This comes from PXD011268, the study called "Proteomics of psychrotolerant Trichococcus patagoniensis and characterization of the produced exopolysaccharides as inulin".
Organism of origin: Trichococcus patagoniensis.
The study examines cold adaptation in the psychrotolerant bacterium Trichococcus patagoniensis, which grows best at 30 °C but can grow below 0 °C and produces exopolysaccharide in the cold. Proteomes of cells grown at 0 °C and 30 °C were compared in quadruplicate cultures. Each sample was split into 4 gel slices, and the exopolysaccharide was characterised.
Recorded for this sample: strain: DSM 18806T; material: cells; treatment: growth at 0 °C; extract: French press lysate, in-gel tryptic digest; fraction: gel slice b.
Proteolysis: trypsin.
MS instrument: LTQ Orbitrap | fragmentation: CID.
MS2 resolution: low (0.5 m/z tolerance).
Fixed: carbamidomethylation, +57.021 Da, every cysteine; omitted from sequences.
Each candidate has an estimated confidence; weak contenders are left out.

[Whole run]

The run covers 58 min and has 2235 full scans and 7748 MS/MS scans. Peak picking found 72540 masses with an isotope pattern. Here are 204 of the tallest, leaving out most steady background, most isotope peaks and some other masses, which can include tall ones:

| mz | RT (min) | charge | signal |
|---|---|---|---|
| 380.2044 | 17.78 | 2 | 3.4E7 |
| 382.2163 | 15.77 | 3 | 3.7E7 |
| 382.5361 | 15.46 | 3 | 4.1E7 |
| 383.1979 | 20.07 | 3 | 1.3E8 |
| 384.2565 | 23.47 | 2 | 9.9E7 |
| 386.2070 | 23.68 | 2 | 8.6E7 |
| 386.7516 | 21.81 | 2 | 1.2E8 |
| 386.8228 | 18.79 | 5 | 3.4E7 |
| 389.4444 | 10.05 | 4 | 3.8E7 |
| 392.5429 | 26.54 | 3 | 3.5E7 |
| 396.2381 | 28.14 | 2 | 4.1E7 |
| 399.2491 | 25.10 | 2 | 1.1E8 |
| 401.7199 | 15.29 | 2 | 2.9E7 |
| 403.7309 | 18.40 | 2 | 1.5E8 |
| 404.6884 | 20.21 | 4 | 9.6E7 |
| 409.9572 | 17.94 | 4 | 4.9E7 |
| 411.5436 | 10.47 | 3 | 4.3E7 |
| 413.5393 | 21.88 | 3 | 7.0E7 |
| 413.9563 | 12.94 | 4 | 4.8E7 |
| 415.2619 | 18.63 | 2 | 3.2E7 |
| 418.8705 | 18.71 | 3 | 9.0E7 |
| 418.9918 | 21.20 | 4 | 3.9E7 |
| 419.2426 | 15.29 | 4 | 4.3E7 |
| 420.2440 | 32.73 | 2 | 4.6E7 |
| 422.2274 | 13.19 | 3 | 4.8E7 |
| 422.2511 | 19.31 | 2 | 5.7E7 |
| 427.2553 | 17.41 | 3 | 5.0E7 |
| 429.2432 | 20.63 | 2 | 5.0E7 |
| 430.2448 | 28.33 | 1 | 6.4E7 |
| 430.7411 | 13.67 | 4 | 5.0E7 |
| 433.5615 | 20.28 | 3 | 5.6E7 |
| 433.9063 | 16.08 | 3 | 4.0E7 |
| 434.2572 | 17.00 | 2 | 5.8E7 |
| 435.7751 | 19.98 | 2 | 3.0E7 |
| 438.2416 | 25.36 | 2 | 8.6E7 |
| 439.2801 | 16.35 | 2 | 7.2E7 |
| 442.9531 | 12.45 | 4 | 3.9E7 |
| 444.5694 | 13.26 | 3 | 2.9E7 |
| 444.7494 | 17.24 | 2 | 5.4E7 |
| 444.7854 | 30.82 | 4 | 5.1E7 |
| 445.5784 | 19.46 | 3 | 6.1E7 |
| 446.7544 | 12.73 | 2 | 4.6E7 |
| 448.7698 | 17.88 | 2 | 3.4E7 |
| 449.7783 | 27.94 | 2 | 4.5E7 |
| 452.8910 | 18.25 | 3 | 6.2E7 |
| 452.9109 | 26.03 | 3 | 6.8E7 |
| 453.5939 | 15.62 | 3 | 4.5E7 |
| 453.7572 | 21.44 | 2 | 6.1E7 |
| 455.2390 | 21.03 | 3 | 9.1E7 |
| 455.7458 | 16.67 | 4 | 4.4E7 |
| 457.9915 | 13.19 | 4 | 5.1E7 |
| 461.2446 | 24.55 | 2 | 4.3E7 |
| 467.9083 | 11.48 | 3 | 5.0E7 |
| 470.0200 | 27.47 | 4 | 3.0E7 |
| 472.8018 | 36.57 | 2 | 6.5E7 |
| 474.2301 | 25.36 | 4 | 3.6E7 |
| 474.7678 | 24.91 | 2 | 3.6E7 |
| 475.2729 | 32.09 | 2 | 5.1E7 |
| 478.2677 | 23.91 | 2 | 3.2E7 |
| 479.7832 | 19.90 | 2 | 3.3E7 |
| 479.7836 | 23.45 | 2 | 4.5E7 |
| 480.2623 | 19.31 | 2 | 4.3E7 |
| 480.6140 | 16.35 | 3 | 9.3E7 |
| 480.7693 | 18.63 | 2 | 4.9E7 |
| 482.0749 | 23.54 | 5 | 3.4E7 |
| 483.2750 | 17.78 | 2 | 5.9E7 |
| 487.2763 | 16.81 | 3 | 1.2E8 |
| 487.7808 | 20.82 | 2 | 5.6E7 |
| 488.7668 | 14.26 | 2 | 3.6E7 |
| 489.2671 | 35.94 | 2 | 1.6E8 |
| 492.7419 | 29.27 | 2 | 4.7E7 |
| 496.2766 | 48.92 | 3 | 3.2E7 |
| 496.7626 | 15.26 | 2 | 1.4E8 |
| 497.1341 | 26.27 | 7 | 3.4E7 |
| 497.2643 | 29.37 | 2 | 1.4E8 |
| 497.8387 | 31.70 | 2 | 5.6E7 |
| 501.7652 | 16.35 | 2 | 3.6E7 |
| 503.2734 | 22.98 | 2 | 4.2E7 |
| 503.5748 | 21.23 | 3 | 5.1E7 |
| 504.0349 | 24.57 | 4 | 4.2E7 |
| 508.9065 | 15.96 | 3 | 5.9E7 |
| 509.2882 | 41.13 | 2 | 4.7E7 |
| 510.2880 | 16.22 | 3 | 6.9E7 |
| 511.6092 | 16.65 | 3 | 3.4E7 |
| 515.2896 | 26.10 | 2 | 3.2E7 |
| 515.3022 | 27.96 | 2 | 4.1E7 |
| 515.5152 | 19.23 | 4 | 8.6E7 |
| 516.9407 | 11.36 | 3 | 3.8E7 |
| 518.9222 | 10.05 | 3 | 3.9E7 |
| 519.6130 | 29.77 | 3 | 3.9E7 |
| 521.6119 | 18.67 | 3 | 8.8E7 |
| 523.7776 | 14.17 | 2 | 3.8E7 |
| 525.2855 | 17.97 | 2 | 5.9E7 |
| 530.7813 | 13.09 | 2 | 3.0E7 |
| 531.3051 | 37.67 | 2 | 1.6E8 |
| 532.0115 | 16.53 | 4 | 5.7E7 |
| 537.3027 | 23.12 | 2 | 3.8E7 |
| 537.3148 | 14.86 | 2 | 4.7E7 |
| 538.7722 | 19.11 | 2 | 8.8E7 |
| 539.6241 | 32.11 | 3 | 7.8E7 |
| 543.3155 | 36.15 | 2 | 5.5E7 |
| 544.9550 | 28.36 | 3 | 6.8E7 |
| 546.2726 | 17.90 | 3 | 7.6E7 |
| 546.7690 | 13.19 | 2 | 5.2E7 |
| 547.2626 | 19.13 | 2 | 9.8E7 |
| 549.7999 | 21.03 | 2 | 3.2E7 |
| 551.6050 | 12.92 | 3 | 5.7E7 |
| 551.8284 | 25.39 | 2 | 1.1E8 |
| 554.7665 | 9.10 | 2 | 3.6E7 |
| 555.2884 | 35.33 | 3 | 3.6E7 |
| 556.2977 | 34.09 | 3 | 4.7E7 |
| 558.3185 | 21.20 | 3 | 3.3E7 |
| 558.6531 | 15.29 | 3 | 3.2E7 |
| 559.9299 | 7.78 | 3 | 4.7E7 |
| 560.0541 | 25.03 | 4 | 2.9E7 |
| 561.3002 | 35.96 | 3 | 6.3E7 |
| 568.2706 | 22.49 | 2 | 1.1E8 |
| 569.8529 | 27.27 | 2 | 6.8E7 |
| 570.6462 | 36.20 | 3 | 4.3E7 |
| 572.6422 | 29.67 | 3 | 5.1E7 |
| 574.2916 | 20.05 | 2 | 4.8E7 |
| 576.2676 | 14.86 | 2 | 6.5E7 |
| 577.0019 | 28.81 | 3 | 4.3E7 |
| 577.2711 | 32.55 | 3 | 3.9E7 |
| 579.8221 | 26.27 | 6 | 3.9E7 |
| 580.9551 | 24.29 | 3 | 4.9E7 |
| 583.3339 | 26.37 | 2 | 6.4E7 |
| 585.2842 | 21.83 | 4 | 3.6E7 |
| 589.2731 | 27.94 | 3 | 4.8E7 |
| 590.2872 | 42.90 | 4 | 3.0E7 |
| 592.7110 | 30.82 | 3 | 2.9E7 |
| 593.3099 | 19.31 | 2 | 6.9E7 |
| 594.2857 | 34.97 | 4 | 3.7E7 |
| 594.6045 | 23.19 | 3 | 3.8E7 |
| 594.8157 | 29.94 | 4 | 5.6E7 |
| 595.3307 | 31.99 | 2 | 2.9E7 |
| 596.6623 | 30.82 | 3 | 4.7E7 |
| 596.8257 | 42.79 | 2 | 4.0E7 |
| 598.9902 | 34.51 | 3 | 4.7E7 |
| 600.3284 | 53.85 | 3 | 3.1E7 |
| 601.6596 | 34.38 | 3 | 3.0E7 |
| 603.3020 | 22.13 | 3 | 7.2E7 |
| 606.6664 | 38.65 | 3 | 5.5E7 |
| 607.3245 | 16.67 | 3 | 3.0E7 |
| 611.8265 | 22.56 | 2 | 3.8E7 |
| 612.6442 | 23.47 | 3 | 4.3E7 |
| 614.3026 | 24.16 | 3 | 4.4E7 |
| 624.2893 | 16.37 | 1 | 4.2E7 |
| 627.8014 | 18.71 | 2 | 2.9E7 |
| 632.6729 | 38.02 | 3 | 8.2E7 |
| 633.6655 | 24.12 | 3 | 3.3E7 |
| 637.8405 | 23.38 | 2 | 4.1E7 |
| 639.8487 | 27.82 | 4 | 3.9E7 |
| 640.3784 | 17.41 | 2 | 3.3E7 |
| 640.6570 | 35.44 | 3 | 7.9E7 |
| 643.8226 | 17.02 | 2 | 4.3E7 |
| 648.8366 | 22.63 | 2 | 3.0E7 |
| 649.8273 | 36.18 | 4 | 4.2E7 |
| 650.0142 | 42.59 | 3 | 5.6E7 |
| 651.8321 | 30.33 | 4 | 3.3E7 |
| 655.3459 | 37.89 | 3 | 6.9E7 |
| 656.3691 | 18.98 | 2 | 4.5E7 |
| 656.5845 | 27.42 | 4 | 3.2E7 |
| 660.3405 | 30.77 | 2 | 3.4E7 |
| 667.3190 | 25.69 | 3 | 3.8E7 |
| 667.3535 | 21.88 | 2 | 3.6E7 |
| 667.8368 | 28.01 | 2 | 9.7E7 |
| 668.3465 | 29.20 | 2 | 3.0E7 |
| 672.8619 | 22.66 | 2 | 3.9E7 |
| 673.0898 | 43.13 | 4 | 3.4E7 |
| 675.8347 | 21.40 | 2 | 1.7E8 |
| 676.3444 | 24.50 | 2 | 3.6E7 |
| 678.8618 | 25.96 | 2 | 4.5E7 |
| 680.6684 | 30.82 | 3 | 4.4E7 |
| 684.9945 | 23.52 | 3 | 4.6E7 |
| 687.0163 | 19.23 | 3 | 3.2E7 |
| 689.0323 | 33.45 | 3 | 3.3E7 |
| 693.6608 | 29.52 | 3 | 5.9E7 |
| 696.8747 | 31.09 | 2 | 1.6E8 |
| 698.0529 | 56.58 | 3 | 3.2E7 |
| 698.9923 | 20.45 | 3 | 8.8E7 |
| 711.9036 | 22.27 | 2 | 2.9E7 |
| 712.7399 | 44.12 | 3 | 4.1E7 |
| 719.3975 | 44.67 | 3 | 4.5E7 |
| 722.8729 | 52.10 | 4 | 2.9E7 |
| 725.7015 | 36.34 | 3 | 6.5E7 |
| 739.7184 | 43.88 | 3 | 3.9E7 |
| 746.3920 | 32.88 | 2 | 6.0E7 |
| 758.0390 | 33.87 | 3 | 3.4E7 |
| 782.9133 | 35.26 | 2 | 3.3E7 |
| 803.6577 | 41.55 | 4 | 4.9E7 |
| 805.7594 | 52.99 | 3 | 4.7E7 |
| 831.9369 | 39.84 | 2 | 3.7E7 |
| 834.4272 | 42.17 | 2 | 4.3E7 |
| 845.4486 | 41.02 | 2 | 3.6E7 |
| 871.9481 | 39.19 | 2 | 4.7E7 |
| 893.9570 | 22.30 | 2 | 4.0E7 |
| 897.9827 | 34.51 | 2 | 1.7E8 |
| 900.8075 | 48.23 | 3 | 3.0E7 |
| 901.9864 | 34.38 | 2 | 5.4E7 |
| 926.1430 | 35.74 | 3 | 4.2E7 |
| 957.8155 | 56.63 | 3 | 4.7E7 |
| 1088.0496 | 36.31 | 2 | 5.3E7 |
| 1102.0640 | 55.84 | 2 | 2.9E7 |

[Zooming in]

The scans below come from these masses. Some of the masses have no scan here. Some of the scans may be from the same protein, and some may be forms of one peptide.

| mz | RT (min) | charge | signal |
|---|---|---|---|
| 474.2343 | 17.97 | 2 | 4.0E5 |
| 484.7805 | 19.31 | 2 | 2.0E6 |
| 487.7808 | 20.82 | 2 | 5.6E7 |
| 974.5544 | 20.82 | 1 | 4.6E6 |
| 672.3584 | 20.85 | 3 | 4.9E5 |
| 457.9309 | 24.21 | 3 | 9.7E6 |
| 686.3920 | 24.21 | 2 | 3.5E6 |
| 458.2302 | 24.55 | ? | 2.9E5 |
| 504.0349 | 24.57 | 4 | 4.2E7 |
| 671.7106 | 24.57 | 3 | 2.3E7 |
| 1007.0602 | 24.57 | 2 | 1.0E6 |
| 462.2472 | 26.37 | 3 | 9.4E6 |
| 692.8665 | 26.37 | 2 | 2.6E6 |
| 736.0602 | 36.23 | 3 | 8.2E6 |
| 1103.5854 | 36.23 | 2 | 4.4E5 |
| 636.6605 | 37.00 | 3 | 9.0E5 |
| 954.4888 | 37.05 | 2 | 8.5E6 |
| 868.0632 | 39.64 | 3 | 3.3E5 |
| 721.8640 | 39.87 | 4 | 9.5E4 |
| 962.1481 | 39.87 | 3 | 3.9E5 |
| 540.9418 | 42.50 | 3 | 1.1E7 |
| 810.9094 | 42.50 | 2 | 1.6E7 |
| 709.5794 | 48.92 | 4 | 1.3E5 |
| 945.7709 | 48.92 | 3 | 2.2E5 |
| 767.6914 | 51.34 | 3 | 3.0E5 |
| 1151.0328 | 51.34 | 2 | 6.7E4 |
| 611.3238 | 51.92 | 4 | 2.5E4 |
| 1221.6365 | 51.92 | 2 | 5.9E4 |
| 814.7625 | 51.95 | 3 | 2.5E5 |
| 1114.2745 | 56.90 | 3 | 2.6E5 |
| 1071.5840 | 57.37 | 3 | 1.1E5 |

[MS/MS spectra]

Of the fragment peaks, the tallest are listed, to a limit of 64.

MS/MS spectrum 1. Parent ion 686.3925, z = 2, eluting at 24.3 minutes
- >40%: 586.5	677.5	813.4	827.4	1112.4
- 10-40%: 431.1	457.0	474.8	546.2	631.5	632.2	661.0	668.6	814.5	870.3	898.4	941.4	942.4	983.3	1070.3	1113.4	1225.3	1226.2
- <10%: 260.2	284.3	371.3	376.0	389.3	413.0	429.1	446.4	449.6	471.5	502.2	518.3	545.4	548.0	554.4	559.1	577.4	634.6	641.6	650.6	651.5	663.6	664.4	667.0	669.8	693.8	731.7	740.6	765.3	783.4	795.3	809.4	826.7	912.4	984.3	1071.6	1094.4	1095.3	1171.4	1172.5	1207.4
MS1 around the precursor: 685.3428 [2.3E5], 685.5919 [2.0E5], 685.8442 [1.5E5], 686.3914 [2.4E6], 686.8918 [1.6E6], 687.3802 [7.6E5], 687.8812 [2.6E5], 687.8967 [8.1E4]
Match: AETEKPTLIEIK
Estimated confidence: almost certain
Source protein: Transketolase (C8U37_12017, A0A2T5ID67)
Marked peaks:
y2+	260.2
b4-H2O+	413.0
b4+	431.1
y4+	502.2
b5+	559.1
y10++	586.5
p-H2O++	677.5
y7-H2O+	795.3
y7+	813.4
y7+ isotope	814.5
b8+	870.3
y8+	941.4
y8+ isotope	942.4
b9+	983.3
b9+ isotope	984.3
b10-H2O+	1094.4
b10+	1112.4
b10+ isotope	1113.4
y10+	1171.4
y10+ isotope	1172.5
b11-H2O+	1207.4

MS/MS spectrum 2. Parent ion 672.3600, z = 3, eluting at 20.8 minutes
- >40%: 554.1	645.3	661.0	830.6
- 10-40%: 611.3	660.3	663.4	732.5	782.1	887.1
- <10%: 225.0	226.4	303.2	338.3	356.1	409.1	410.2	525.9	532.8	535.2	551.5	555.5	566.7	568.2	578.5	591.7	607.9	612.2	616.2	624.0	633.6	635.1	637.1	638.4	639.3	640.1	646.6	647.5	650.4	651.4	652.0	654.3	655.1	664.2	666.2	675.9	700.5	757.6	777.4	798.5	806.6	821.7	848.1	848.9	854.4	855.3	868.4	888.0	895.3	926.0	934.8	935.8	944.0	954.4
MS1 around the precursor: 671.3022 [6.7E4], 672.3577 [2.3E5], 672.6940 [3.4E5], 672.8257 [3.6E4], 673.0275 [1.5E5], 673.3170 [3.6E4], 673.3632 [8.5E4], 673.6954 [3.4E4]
Match: QNLPVLEGTKEM[Oxidation]AREGVK
Estimated confidence: almost certain
Source protein: Transketolase (C8U37_12017, A0A2T5ID67)
Marked peaks:
y3+	303.2
b3+	356.1
y15+++	554.1
y11++	611.3
b17+++ or y17-H2O+++	624.0
y12++	675.9
y13++	732.5
y14++	782.1
y7+	806.6
y15++	830.6
b15-H2O++	848.1
y16++	887.1

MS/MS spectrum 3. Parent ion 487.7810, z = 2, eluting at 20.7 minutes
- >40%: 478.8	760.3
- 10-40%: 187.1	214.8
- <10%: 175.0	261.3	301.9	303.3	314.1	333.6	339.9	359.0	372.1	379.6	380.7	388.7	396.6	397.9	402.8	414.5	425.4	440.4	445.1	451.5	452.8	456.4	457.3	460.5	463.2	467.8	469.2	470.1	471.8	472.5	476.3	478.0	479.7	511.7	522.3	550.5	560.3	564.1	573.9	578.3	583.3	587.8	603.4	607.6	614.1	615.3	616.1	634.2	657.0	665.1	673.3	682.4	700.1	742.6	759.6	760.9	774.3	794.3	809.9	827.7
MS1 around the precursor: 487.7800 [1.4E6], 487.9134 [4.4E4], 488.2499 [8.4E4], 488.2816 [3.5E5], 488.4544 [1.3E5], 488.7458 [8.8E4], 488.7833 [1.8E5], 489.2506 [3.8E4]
Match: TLSIDAVQK
Estimated confidence: highly likely
Source protein: Transketolase (C8U37_12017, A0A2T5ID67)
Marked peaks:
a2+	187.1
b2+	214.8
b3+	301.9
y4+	445.1
p-H2O++	478.8
y5+	560.3
y6+	673.3
b7+	700.1
y7+	760.3

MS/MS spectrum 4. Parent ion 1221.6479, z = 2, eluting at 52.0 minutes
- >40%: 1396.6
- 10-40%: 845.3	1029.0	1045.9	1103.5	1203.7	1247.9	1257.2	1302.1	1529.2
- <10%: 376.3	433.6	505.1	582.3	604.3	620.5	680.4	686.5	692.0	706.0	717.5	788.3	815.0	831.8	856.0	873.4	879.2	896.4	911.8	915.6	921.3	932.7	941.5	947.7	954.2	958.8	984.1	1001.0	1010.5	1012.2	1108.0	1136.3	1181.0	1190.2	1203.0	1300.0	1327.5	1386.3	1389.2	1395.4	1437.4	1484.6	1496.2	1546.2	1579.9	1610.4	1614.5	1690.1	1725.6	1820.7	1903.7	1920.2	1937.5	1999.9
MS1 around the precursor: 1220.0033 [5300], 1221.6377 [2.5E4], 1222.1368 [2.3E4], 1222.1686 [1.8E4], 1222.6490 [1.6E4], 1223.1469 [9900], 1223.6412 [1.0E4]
Match: QLLANYEDVPNNLIGAIVESNR
Estimated confidence: almost certain
Source protein: UDP-glucose 6-dehydrogenase (C8U37_10235, A0A2T5IQ34)
Marked peaks:
y3+	376.3
y4+	505.1
y5+	604.3
y6+	717.5
y7+	788.3
y8+	845.3
y9-NH3+	941.5
b11+	1257.2
y13+	1396.6
b13+	1484.6
b17-H2O+	1820.7
y18-NH3+	1999.9

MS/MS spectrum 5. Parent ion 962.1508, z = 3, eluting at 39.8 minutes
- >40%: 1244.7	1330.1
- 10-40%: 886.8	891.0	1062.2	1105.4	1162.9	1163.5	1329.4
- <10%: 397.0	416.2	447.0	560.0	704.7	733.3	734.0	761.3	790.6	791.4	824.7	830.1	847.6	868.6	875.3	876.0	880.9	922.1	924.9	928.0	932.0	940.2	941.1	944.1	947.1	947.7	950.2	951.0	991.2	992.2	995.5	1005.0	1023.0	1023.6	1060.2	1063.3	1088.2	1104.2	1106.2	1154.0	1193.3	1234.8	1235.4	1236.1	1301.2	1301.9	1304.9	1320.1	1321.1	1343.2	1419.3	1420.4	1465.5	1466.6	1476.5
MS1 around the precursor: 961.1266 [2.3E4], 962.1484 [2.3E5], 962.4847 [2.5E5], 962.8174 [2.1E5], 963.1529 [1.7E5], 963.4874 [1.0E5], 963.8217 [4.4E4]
Match: LIGLYDSNDISLDGPTSKSFTEDVAAR
Estimated confidence: almost certain
Source protein: Transketolase (C8U37_12017, A0A2T5ID67)
Marked peaks:
y14++	733.3
y16++	847.6
y25+++	886.8
y17++	891.0
y18++	947.7
y9+	995.5
y19++	1005.0
y20++	1062.2
y21++	1105.4
y22-H2O++	1154.0
y22++	1162.9
y23++	1244.7
y24++	1301.2
y25++	1330.1

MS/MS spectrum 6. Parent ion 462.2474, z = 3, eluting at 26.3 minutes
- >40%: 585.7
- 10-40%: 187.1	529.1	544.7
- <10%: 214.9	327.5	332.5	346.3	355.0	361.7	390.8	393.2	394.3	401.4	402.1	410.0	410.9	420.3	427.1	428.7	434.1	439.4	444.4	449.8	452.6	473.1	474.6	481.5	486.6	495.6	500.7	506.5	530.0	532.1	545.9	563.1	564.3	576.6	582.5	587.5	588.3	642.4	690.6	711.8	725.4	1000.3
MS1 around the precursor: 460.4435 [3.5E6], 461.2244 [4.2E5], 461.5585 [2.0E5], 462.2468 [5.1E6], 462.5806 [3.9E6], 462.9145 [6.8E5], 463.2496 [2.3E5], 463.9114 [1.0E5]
Match: TIIGFGAPDAGTHK
Estimated confidence: almost certain
Source protein: Transketolase (C8U37_12017, A0A2T5ID67)
Marked peaks:
a2+	187.1
y9++	427.1
y11++	529.1
y12++	585.7
y7+	725.4

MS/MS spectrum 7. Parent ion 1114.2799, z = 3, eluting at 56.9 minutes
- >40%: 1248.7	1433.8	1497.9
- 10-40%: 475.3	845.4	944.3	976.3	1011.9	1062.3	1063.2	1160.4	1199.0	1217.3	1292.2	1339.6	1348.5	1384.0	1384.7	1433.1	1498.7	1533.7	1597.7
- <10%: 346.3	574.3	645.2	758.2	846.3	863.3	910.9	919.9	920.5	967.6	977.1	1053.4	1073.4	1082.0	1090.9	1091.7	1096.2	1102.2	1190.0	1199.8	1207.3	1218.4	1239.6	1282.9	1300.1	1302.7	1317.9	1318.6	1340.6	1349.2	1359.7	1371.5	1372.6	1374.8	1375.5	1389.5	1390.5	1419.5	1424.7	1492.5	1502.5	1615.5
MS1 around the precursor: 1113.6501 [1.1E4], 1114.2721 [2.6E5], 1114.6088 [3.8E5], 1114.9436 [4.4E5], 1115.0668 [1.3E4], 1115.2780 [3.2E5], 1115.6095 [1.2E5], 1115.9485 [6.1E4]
Match: KGAYVLSPQQGETPVGILIATGSEVSLAVEAQK
Estimated confidence: almost certain
Source protein: Transketolase (C8U37_12017, A0A2T5ID67)
Marked peaks:
y4+	475.3
y5+	574.3
y6+	645.2
y7+	758.2
y8+	845.4
y8+ isotope	846.3
b17++	863.3
b18-H2O++	910.9
b18++	919.9
y9+ or b9+	944.3
b19++	976.3
b20++	1011.9
b21-H2O++	1053.4
b21++	1062.3
y10+	1073.4
b22-H2O++	1082.0
b22++	1090.9
y11+	1160.4
y24++ or b24++	1199.0
y12+	1217.3
y12+ isotope	1218.4
b25-H2O++	1239.6
b25++	1248.7
b26-H2O++	1282.9
b26++	1292.2
y13+	1318.6
b27-H2O++	1339.6
b27++	1348.5
y14-H2O+	1371.5
b28++	1384.0
y14+	1389.5
y14+ isotope	1390.5
b29-H2O++	1424.7
b29++	1433.8
b30++	1497.9
y15+	1502.5
b31++ or y30-H2O++	1533.7
b32++ or y32-H2O++	1597.7
y16+	1615.5

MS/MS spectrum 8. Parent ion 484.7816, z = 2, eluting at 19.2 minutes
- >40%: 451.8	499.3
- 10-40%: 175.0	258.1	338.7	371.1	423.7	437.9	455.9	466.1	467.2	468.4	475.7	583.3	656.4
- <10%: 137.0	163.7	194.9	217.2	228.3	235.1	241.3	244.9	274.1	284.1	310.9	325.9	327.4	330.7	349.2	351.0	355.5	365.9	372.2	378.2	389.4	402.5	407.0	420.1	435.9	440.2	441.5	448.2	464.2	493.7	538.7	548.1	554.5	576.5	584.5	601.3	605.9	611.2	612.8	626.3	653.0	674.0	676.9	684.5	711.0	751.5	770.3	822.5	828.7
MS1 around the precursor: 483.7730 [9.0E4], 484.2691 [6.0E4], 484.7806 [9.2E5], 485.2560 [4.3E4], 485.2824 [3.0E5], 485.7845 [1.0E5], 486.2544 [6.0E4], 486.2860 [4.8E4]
Match: EQVLPGAVR
Estimated confidence: almost certain
Source protein: Transketolase (C8U37_12017, A0A2T5ID67)
Marked peaks:
y1+	175.0
b2+	258.1
y2+	274.1
p-H2O++	475.7
y5+	499.3
y8-NH3+	822.5

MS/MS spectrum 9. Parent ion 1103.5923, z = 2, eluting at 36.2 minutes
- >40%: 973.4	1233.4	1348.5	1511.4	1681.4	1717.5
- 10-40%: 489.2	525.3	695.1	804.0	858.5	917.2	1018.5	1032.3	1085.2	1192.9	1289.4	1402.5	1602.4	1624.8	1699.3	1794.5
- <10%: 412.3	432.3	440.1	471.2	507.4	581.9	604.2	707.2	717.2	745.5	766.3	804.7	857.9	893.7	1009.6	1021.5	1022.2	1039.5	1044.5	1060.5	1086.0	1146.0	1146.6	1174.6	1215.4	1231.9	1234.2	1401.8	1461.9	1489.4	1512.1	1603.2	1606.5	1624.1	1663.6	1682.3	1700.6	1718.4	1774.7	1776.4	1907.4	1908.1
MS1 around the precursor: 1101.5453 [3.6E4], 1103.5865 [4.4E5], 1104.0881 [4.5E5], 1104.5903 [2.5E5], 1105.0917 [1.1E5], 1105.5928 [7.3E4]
Match: LGKLIGLYDSNDISLDGPTSK
Estimated confidence: almost certain
Source protein: Transketolase (C8U37_12017, A0A2T5ID67)
Marked peaks:
b4+	412.3
y5-H2O+	471.2
y5+	489.2
b5+	525.3
y6+	604.2
b7+	695.1
y7+	717.2
y8+ or y15-H2O++	804.0
b8+	858.5
y9+	917.2
b9+	973.4
y19++	1018.5
y10+	1032.3
b10+	1060.5
b11+	1174.6
y12-H2O+	1215.4
y12+	1233.4
y12+ isotope	1234.2
b12+	1289.4
y13+	1348.5
b13+	1402.5
b14+	1489.4
y14+	1511.4
b15+	1602.4
y15-H2O+	1606.5
y15+	1624.8
y16-H2O+	1663.6
y16+	1681.4
y16+ isotope	1682.3
b16-NH3+	1700.6
b16+	1717.5
b16+ isotope	1718.4
b17+	1774.7
y17+	1794.5

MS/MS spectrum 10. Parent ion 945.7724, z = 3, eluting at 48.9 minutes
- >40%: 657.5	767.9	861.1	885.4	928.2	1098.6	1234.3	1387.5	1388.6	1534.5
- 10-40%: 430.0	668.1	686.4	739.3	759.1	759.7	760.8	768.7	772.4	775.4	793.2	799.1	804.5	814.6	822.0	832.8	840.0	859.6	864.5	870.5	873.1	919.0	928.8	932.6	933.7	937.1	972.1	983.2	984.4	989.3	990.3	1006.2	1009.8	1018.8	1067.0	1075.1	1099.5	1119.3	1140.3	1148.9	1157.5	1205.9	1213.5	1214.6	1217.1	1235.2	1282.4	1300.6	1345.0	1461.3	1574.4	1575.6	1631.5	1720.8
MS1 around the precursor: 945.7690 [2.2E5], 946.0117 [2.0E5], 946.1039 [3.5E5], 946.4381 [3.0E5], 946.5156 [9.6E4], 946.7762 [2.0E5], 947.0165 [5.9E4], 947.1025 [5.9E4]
Match: FNEKM[Oxidation]VEEGQQAEAAWTALFNDYK
Estimated confidence: highly likely
Source protein: Transketolase (C8U37_12017, A0A2T5ID67)
Marked peaks:
y5+	686.4
b14++	804.5
y14++	814.6
b15++	840.0
y7+	870.5
b17++	983.2
b18++	1018.8
b20-H2O++	1140.3
b20++	1148.9
y9+	1157.5
b21++	1205.9
y23++ or b23++	1345.0

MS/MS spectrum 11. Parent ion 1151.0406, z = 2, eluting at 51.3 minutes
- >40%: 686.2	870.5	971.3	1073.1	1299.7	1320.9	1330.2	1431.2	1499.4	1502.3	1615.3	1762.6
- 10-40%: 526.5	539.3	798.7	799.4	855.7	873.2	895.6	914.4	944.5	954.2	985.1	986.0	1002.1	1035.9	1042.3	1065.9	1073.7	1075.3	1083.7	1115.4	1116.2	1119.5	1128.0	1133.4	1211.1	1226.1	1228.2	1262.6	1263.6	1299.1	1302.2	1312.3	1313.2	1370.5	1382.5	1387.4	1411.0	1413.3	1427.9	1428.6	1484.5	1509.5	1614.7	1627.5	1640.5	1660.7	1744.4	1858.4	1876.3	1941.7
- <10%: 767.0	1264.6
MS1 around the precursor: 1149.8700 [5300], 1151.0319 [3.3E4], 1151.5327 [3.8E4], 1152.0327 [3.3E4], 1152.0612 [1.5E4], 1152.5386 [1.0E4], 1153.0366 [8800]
Match: MVEEGQQAEAAWTALFNDYK
Estimated confidence: almost certain
Source protein: Transketolase (C8U37_12017, A0A2T5ID67)
Marked peaks:
y4+	539.3
y5+	686.2
y6+	799.4
y7+	870.5
b8+	873.2
y8-NH3+	954.2
y8+	971.3
b9-NH3+	985.1
b9-NH3+ isotope	986.0
b9+	1002.1
y18++	1035.9
b10+	1073.1
y10+	1228.2
y11+	1299.7
b12-H2O+	1312.3
b12-H2O+ isotope	1313.2
b12+	1330.2
b13-H2O+	1413.3
y12+	1428.6
b13+	1431.2
b14-H2O+	1484.5
y13+	1499.4
b14+	1502.3
b15+	1615.3
y14+	1627.5
b16+	1762.6
y17+	1941.7

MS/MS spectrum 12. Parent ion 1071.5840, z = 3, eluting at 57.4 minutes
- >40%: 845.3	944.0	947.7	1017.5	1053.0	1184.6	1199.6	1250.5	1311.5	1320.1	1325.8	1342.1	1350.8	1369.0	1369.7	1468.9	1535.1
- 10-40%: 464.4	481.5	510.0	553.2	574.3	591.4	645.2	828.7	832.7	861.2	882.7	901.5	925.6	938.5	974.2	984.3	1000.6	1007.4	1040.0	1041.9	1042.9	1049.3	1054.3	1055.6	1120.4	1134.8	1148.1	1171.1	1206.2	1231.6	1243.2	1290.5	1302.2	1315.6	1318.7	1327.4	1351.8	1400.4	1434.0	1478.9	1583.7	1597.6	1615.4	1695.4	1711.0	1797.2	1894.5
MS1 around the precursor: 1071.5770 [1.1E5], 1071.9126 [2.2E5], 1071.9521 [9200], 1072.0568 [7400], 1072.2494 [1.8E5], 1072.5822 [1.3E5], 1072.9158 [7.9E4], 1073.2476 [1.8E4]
Compared with scan 7, this peptide measures about 128.09 Da lighter. Shared peaks include scan 7's y5+, y6+, y8+ and y16+. Shifted by that mass, divided by the ion's charge: scan 7's b20++ to 947.7 (b19++ here), b25++ to 1184.6 (b24++ here), b28++ to 1320.1 (b27++ here), b29++ to 1369.7 (b28++ here), b30++ to 1434.0 (b29++ here).
Match: GAYVLSPQQGETPVGILIATGSEVSLAVEAQK
Estimated confidence: highly likely
Source protein: Transketolase (C8U37_12017, A0A2T5ID67)
Marked peaks:
y5+	574.3
y6+	645.2
y8+	845.3
y9+ or b9+	944.0
b19++	947.7
b10-NH3+	984.3
y21++	1041.9
y23++ or b23++	1134.8
b24++	1184.6
y26++	1311.5
b27++	1320.1
b28++	1369.7
b29++	1434.0
b16+	1597.6
y16+	1615.4

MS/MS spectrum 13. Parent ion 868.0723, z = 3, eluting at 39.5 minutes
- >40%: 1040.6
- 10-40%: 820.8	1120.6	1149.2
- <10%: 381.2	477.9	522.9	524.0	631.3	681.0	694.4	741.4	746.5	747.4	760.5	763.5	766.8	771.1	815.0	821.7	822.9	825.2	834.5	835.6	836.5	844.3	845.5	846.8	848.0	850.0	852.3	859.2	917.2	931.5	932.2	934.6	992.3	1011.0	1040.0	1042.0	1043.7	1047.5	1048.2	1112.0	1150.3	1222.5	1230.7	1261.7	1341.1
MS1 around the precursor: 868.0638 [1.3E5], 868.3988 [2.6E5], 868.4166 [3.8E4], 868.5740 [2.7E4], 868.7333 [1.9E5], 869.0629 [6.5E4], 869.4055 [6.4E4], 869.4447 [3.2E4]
Match: AAYGCPDEAFCVPAEVTARFNEK
Estimated confidence: highly likely
Source protein: Transketolase (C8U37_12017, A0A2T5ID67)
Marked peaks:
y11++	631.3
y21+++	820.8
y14++	834.5
y16++	934.6
y18++	1040.6
y19++	1120.6
y20++	1149.2
y21++	1230.7
y11+	1261.7

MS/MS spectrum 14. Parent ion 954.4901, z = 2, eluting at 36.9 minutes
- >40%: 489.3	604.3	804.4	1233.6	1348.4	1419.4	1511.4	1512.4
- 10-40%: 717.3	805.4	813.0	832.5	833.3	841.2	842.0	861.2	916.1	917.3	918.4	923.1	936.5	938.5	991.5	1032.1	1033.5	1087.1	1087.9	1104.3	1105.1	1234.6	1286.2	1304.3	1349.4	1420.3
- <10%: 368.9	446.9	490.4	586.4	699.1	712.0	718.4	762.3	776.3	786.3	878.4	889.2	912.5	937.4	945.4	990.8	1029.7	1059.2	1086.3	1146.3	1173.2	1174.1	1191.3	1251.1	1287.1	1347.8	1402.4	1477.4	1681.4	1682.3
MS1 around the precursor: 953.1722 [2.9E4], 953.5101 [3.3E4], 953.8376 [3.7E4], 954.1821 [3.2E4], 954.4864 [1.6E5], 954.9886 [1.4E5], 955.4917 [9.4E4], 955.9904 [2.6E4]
Relative to scan 9, the neutral mass is about 298.20 Da lighter. Shared peaks include that scan's y5+, y6+, y7+, y9+, y12+, y13+ and y14+. Shifted by that mass: that scan's b10+ to 762.3 (b7+ here), b12+ to 991.5 (b9+ here), b13+ to 1104.3 (b10+ here), b14+ to 1191.3 (b11+ here), b15+ to 1304.3 (b12+ here).
Match: LIGLYDSNDISLDGPTSK
Estimated confidence: almost certain
Source protein: Transketolase (C8U37_12017, A0A2T5ID67)
Marked peaks:
y5+	489.3
y5+ isotope	490.4
y6+	604.3
y7-H2O+	699.1
y7+	717.3
y7+ isotope	718.4
b7+	762.3
y8-H2O+	786.3
y8+	804.4
y8+ isotope	805.4
y15++	813.0
y16++	841.2
y9+	917.3
p-H2O++	945.4
b9+	991.5
b10-H2O+	1086.3
b10+	1104.3
y11+	1146.3
b11+	1191.3
y12+	1233.6
y12+ isotope	1234.6
b12+	1304.3
y13+	1348.4
y13+ isotope	1349.4
b13-NH3+	1402.4
b13+	1419.4
b13+ isotope	1420.3
y14+	1511.4
y14+ isotope	1512.4

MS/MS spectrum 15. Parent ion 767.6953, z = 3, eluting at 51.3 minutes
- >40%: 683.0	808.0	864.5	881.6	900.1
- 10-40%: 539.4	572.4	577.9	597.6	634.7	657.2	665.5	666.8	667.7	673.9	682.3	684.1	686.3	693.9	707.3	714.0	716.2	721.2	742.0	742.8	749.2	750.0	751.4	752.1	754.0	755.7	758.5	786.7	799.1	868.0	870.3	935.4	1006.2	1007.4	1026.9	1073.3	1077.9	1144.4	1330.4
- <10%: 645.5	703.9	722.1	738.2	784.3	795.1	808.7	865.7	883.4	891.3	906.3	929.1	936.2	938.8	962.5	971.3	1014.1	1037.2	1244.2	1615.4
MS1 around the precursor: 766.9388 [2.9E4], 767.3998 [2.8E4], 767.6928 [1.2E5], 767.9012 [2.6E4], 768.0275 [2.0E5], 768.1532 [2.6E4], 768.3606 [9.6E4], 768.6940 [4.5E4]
The same neutral mass as scan 11, at another charge and at about the same time. Recurring here: that scan's b10+, b12+, b15+, y5+, y6+ and y7+.
Match: MVEEGQQAEAAWTALFNDYK
Estimated confidence: highly likely
Source protein: Transketolase (C8U37_12017, A0A2T5ID67)
Marked peaks:
b12++	665.5
y5+	686.3
b13-H2O++	707.3
b13++	716.2
b14-H2O++	742.8
y6+	799.1
b15++	808.0
y7+	870.3
b16++	881.6
b17++	938.8
y8+ or y17++	971.3
b10+	1073.3
b19++	1077.9
b11+	1144.4
b12+	1330.4
b15+	1615.4

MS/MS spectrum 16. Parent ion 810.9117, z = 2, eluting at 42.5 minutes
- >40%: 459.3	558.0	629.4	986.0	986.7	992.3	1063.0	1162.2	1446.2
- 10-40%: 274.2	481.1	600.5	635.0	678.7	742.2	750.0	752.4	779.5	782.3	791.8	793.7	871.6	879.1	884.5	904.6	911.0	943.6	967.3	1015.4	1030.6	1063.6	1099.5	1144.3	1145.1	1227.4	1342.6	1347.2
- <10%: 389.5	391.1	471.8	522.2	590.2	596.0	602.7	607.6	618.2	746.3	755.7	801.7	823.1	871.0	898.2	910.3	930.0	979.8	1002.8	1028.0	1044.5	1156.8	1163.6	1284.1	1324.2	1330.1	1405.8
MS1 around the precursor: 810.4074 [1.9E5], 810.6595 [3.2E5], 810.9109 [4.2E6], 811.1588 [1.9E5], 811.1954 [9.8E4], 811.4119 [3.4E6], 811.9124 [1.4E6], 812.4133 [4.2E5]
Match: MFDQIDELAVNAVR
Estimated confidence: almost certain
Source protein: Transketolase (C8U37_12017, A0A2T5ID67)
Marked peaks:
y2+	274.2
y4+	459.3
y5+	558.0
b5-NH3+	618.2
y6+	629.4
b5+	635.0
y7+	742.2
b6+	750.0
p-H2O++	801.7
b7+	879.1
y9+	986.7
b8+	992.3
b9+	1063.0
y10+	1099.5
b10-H2O+	1144.3
b10+	1162.2
y11+	1227.4
y12+	1342.6
b12+	1347.2

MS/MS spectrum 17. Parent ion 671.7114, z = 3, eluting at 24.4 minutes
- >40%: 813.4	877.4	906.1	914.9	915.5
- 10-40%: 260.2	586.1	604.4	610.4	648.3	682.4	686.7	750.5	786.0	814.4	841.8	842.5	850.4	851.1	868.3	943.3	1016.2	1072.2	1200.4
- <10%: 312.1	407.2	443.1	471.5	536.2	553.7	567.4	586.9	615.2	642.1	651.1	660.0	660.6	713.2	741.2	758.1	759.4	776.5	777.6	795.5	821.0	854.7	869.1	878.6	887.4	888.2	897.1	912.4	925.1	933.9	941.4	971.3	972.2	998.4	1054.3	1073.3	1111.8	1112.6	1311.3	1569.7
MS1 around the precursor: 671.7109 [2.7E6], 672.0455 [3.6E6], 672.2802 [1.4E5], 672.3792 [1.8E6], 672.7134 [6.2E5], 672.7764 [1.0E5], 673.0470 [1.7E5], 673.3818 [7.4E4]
Relative to scan 1, this peptide measures about 641.34 Da heavier. The peaks in common include that scan's y2+, y7+, y8+ and y10++. Moved by the same mass: scan 1's b4+ to 1072.2 (b10+ here), b5+ to 1200.4 (b11+ here).
Match: AIEEAKAETEKPTLIEIK
Estimated confidence: almost certain
Source protein: Transketolase (C8U37_12017, A0A2T5ID67)
Marked peaks:
y2+	260.2
y7++	407.2
b4+	443.1
y10++	586.1
y16-H2O+++	604.4
y16+++	610.4
y5+	615.2
y17+++	648.3
y12++	686.7
b7+	713.2
y13++	750.5
y14++	786.0
y7+	813.4
y7+ isotope	814.4
y15-NH3++ or y15-H2O++	841.8
b8+	842.5
y15++	850.4
b16-H2O++	868.3
b16++	877.4
y16-H2O++	906.1
y16++	914.9
b17++	933.9
y8+	941.4
b9+	943.3
y17++	971.3
b10-H2O+	1054.3
b10+	1072.2
b10+ isotope	1073.3
b11+	1200.4

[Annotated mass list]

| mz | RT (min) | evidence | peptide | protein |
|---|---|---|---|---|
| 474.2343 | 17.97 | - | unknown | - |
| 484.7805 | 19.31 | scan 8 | EQVLPGAVR | Transketolase (A0A2T5ID67) |
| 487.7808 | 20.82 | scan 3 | TLSIDAVQK | Transketolase (A0A2T5ID67) |
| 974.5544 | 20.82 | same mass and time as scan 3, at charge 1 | TLSIDAVQK | Transketolase (A0A2T5ID67) |
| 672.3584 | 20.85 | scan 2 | QNLPVLEGTKEM[Oxidation]AREGVK | Transketolase (A0A2T5ID67) |
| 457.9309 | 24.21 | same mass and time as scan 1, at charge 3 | AETEKPTLIEIK | Transketolase (A0A2T5ID67) |
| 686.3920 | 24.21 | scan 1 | AETEKPTLIEIK | Transketolase (A0A2T5ID67) |
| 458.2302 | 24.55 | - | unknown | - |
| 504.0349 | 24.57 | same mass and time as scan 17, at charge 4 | AIEEAKAETEKPTLIEIK | Transketolase (A0A2T5ID67) |
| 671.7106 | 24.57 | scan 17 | AIEEAKAETEKPTLIEIK | Transketolase (A0A2T5ID67) |
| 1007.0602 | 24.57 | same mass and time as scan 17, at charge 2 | AIEEAKAETEKPTLIEIK | Transketolase (A0A2T5ID67) |
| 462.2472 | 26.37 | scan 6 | TIIGFGAPDAGTHK | Transketolase (A0A2T5ID67) |
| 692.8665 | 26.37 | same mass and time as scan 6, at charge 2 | TIIGFGAPDAGTHK | Transketolase (A0A2T5ID67) |
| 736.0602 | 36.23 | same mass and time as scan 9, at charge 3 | LGKLIGLYDSNDISLDGPTSK | Transketolase (A0A2T5ID67) |
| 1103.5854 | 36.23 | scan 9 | LGKLIGLYDSNDISLDGPTSK | Transketolase (A0A2T5ID67) |
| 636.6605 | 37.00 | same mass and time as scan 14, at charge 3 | LIGLYDSNDISLDGPTSK | Transketolase (A0A2T5ID67) |
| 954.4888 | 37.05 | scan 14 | LIGLYDSNDISLDGPTSK | Transketolase (A0A2T5ID67) |
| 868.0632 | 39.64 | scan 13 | AAYGCPDEAFCVPAEVTARFNEK | Transketolase (A0A2T5ID67) |
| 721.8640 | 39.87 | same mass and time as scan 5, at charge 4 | LIGLYDSNDISLDGPTSKSFTEDVAAR | Transketolase (A0A2T5ID67) |
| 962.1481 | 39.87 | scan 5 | LIGLYDSNDISLDGPTSKSFTEDVAAR | Transketolase (A0A2T5ID67) |
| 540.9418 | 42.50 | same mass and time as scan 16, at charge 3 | MFDQIDELAVNAVR | Transketolase (A0A2T5ID67) |
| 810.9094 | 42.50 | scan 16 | MFDQIDELAVNAVR | Transketolase (A0A2T5ID67) |
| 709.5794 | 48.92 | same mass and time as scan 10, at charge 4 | FNEKM[Oxidation]VEEGQQAEAAWTALFNDYK | Transketolase (A0A2T5ID67) |
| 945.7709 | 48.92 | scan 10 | FNEKM[Oxidation]VEEGQQAEAAWTALFNDYK | Transketolase (A0A2T5ID67) |
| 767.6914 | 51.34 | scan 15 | MVEEGQQAEAAWTALFNDYK | Transketolase (A0A2T5ID67) |
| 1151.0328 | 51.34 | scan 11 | MVEEGQQAEAAWTALFNDYK | Transketolase (A0A2T5ID67) |
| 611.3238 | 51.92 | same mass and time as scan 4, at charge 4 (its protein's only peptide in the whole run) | QLLANYEDVPNNLIGAIVESNR | UDP-glucose 6-dehydrogenase (A0A2T5IQ34) (rests on one peptide) |
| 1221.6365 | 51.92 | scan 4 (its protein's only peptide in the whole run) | QLLANYEDVPNNLIGAIVESNR | UDP-glucose 6-dehydrogenase (A0A2T5IQ34) (rests on one peptide) |
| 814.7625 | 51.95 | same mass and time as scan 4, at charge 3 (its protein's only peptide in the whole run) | QLLANYEDVPNNLIGAIVESNR | UDP-glucose 6-dehydrogenase (A0A2T5IQ34) (rests on one peptide) |
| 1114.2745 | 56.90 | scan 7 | KGAYVLSPQQGETPVGILIATGSEVSLAVEAQK | Transketolase (A0A2T5ID67) |
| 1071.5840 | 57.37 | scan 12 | GAYVLSPQQGETPVGILIATGSEVSLAVEAQK | Transketolase (A0A2T5ID67) |

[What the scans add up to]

- Scans 1, 2, 3, 5, 6, 7, 8, 9, 10, 11, 12, 13, 14, 15, 16 and 17: 15 peptides of Transketolase (C8U37_12017, A0A2T5ID67). These scans cover residues 1-23, 177-206, 229-260, 276-318, 521-571 and 600-608 of its 667 residues.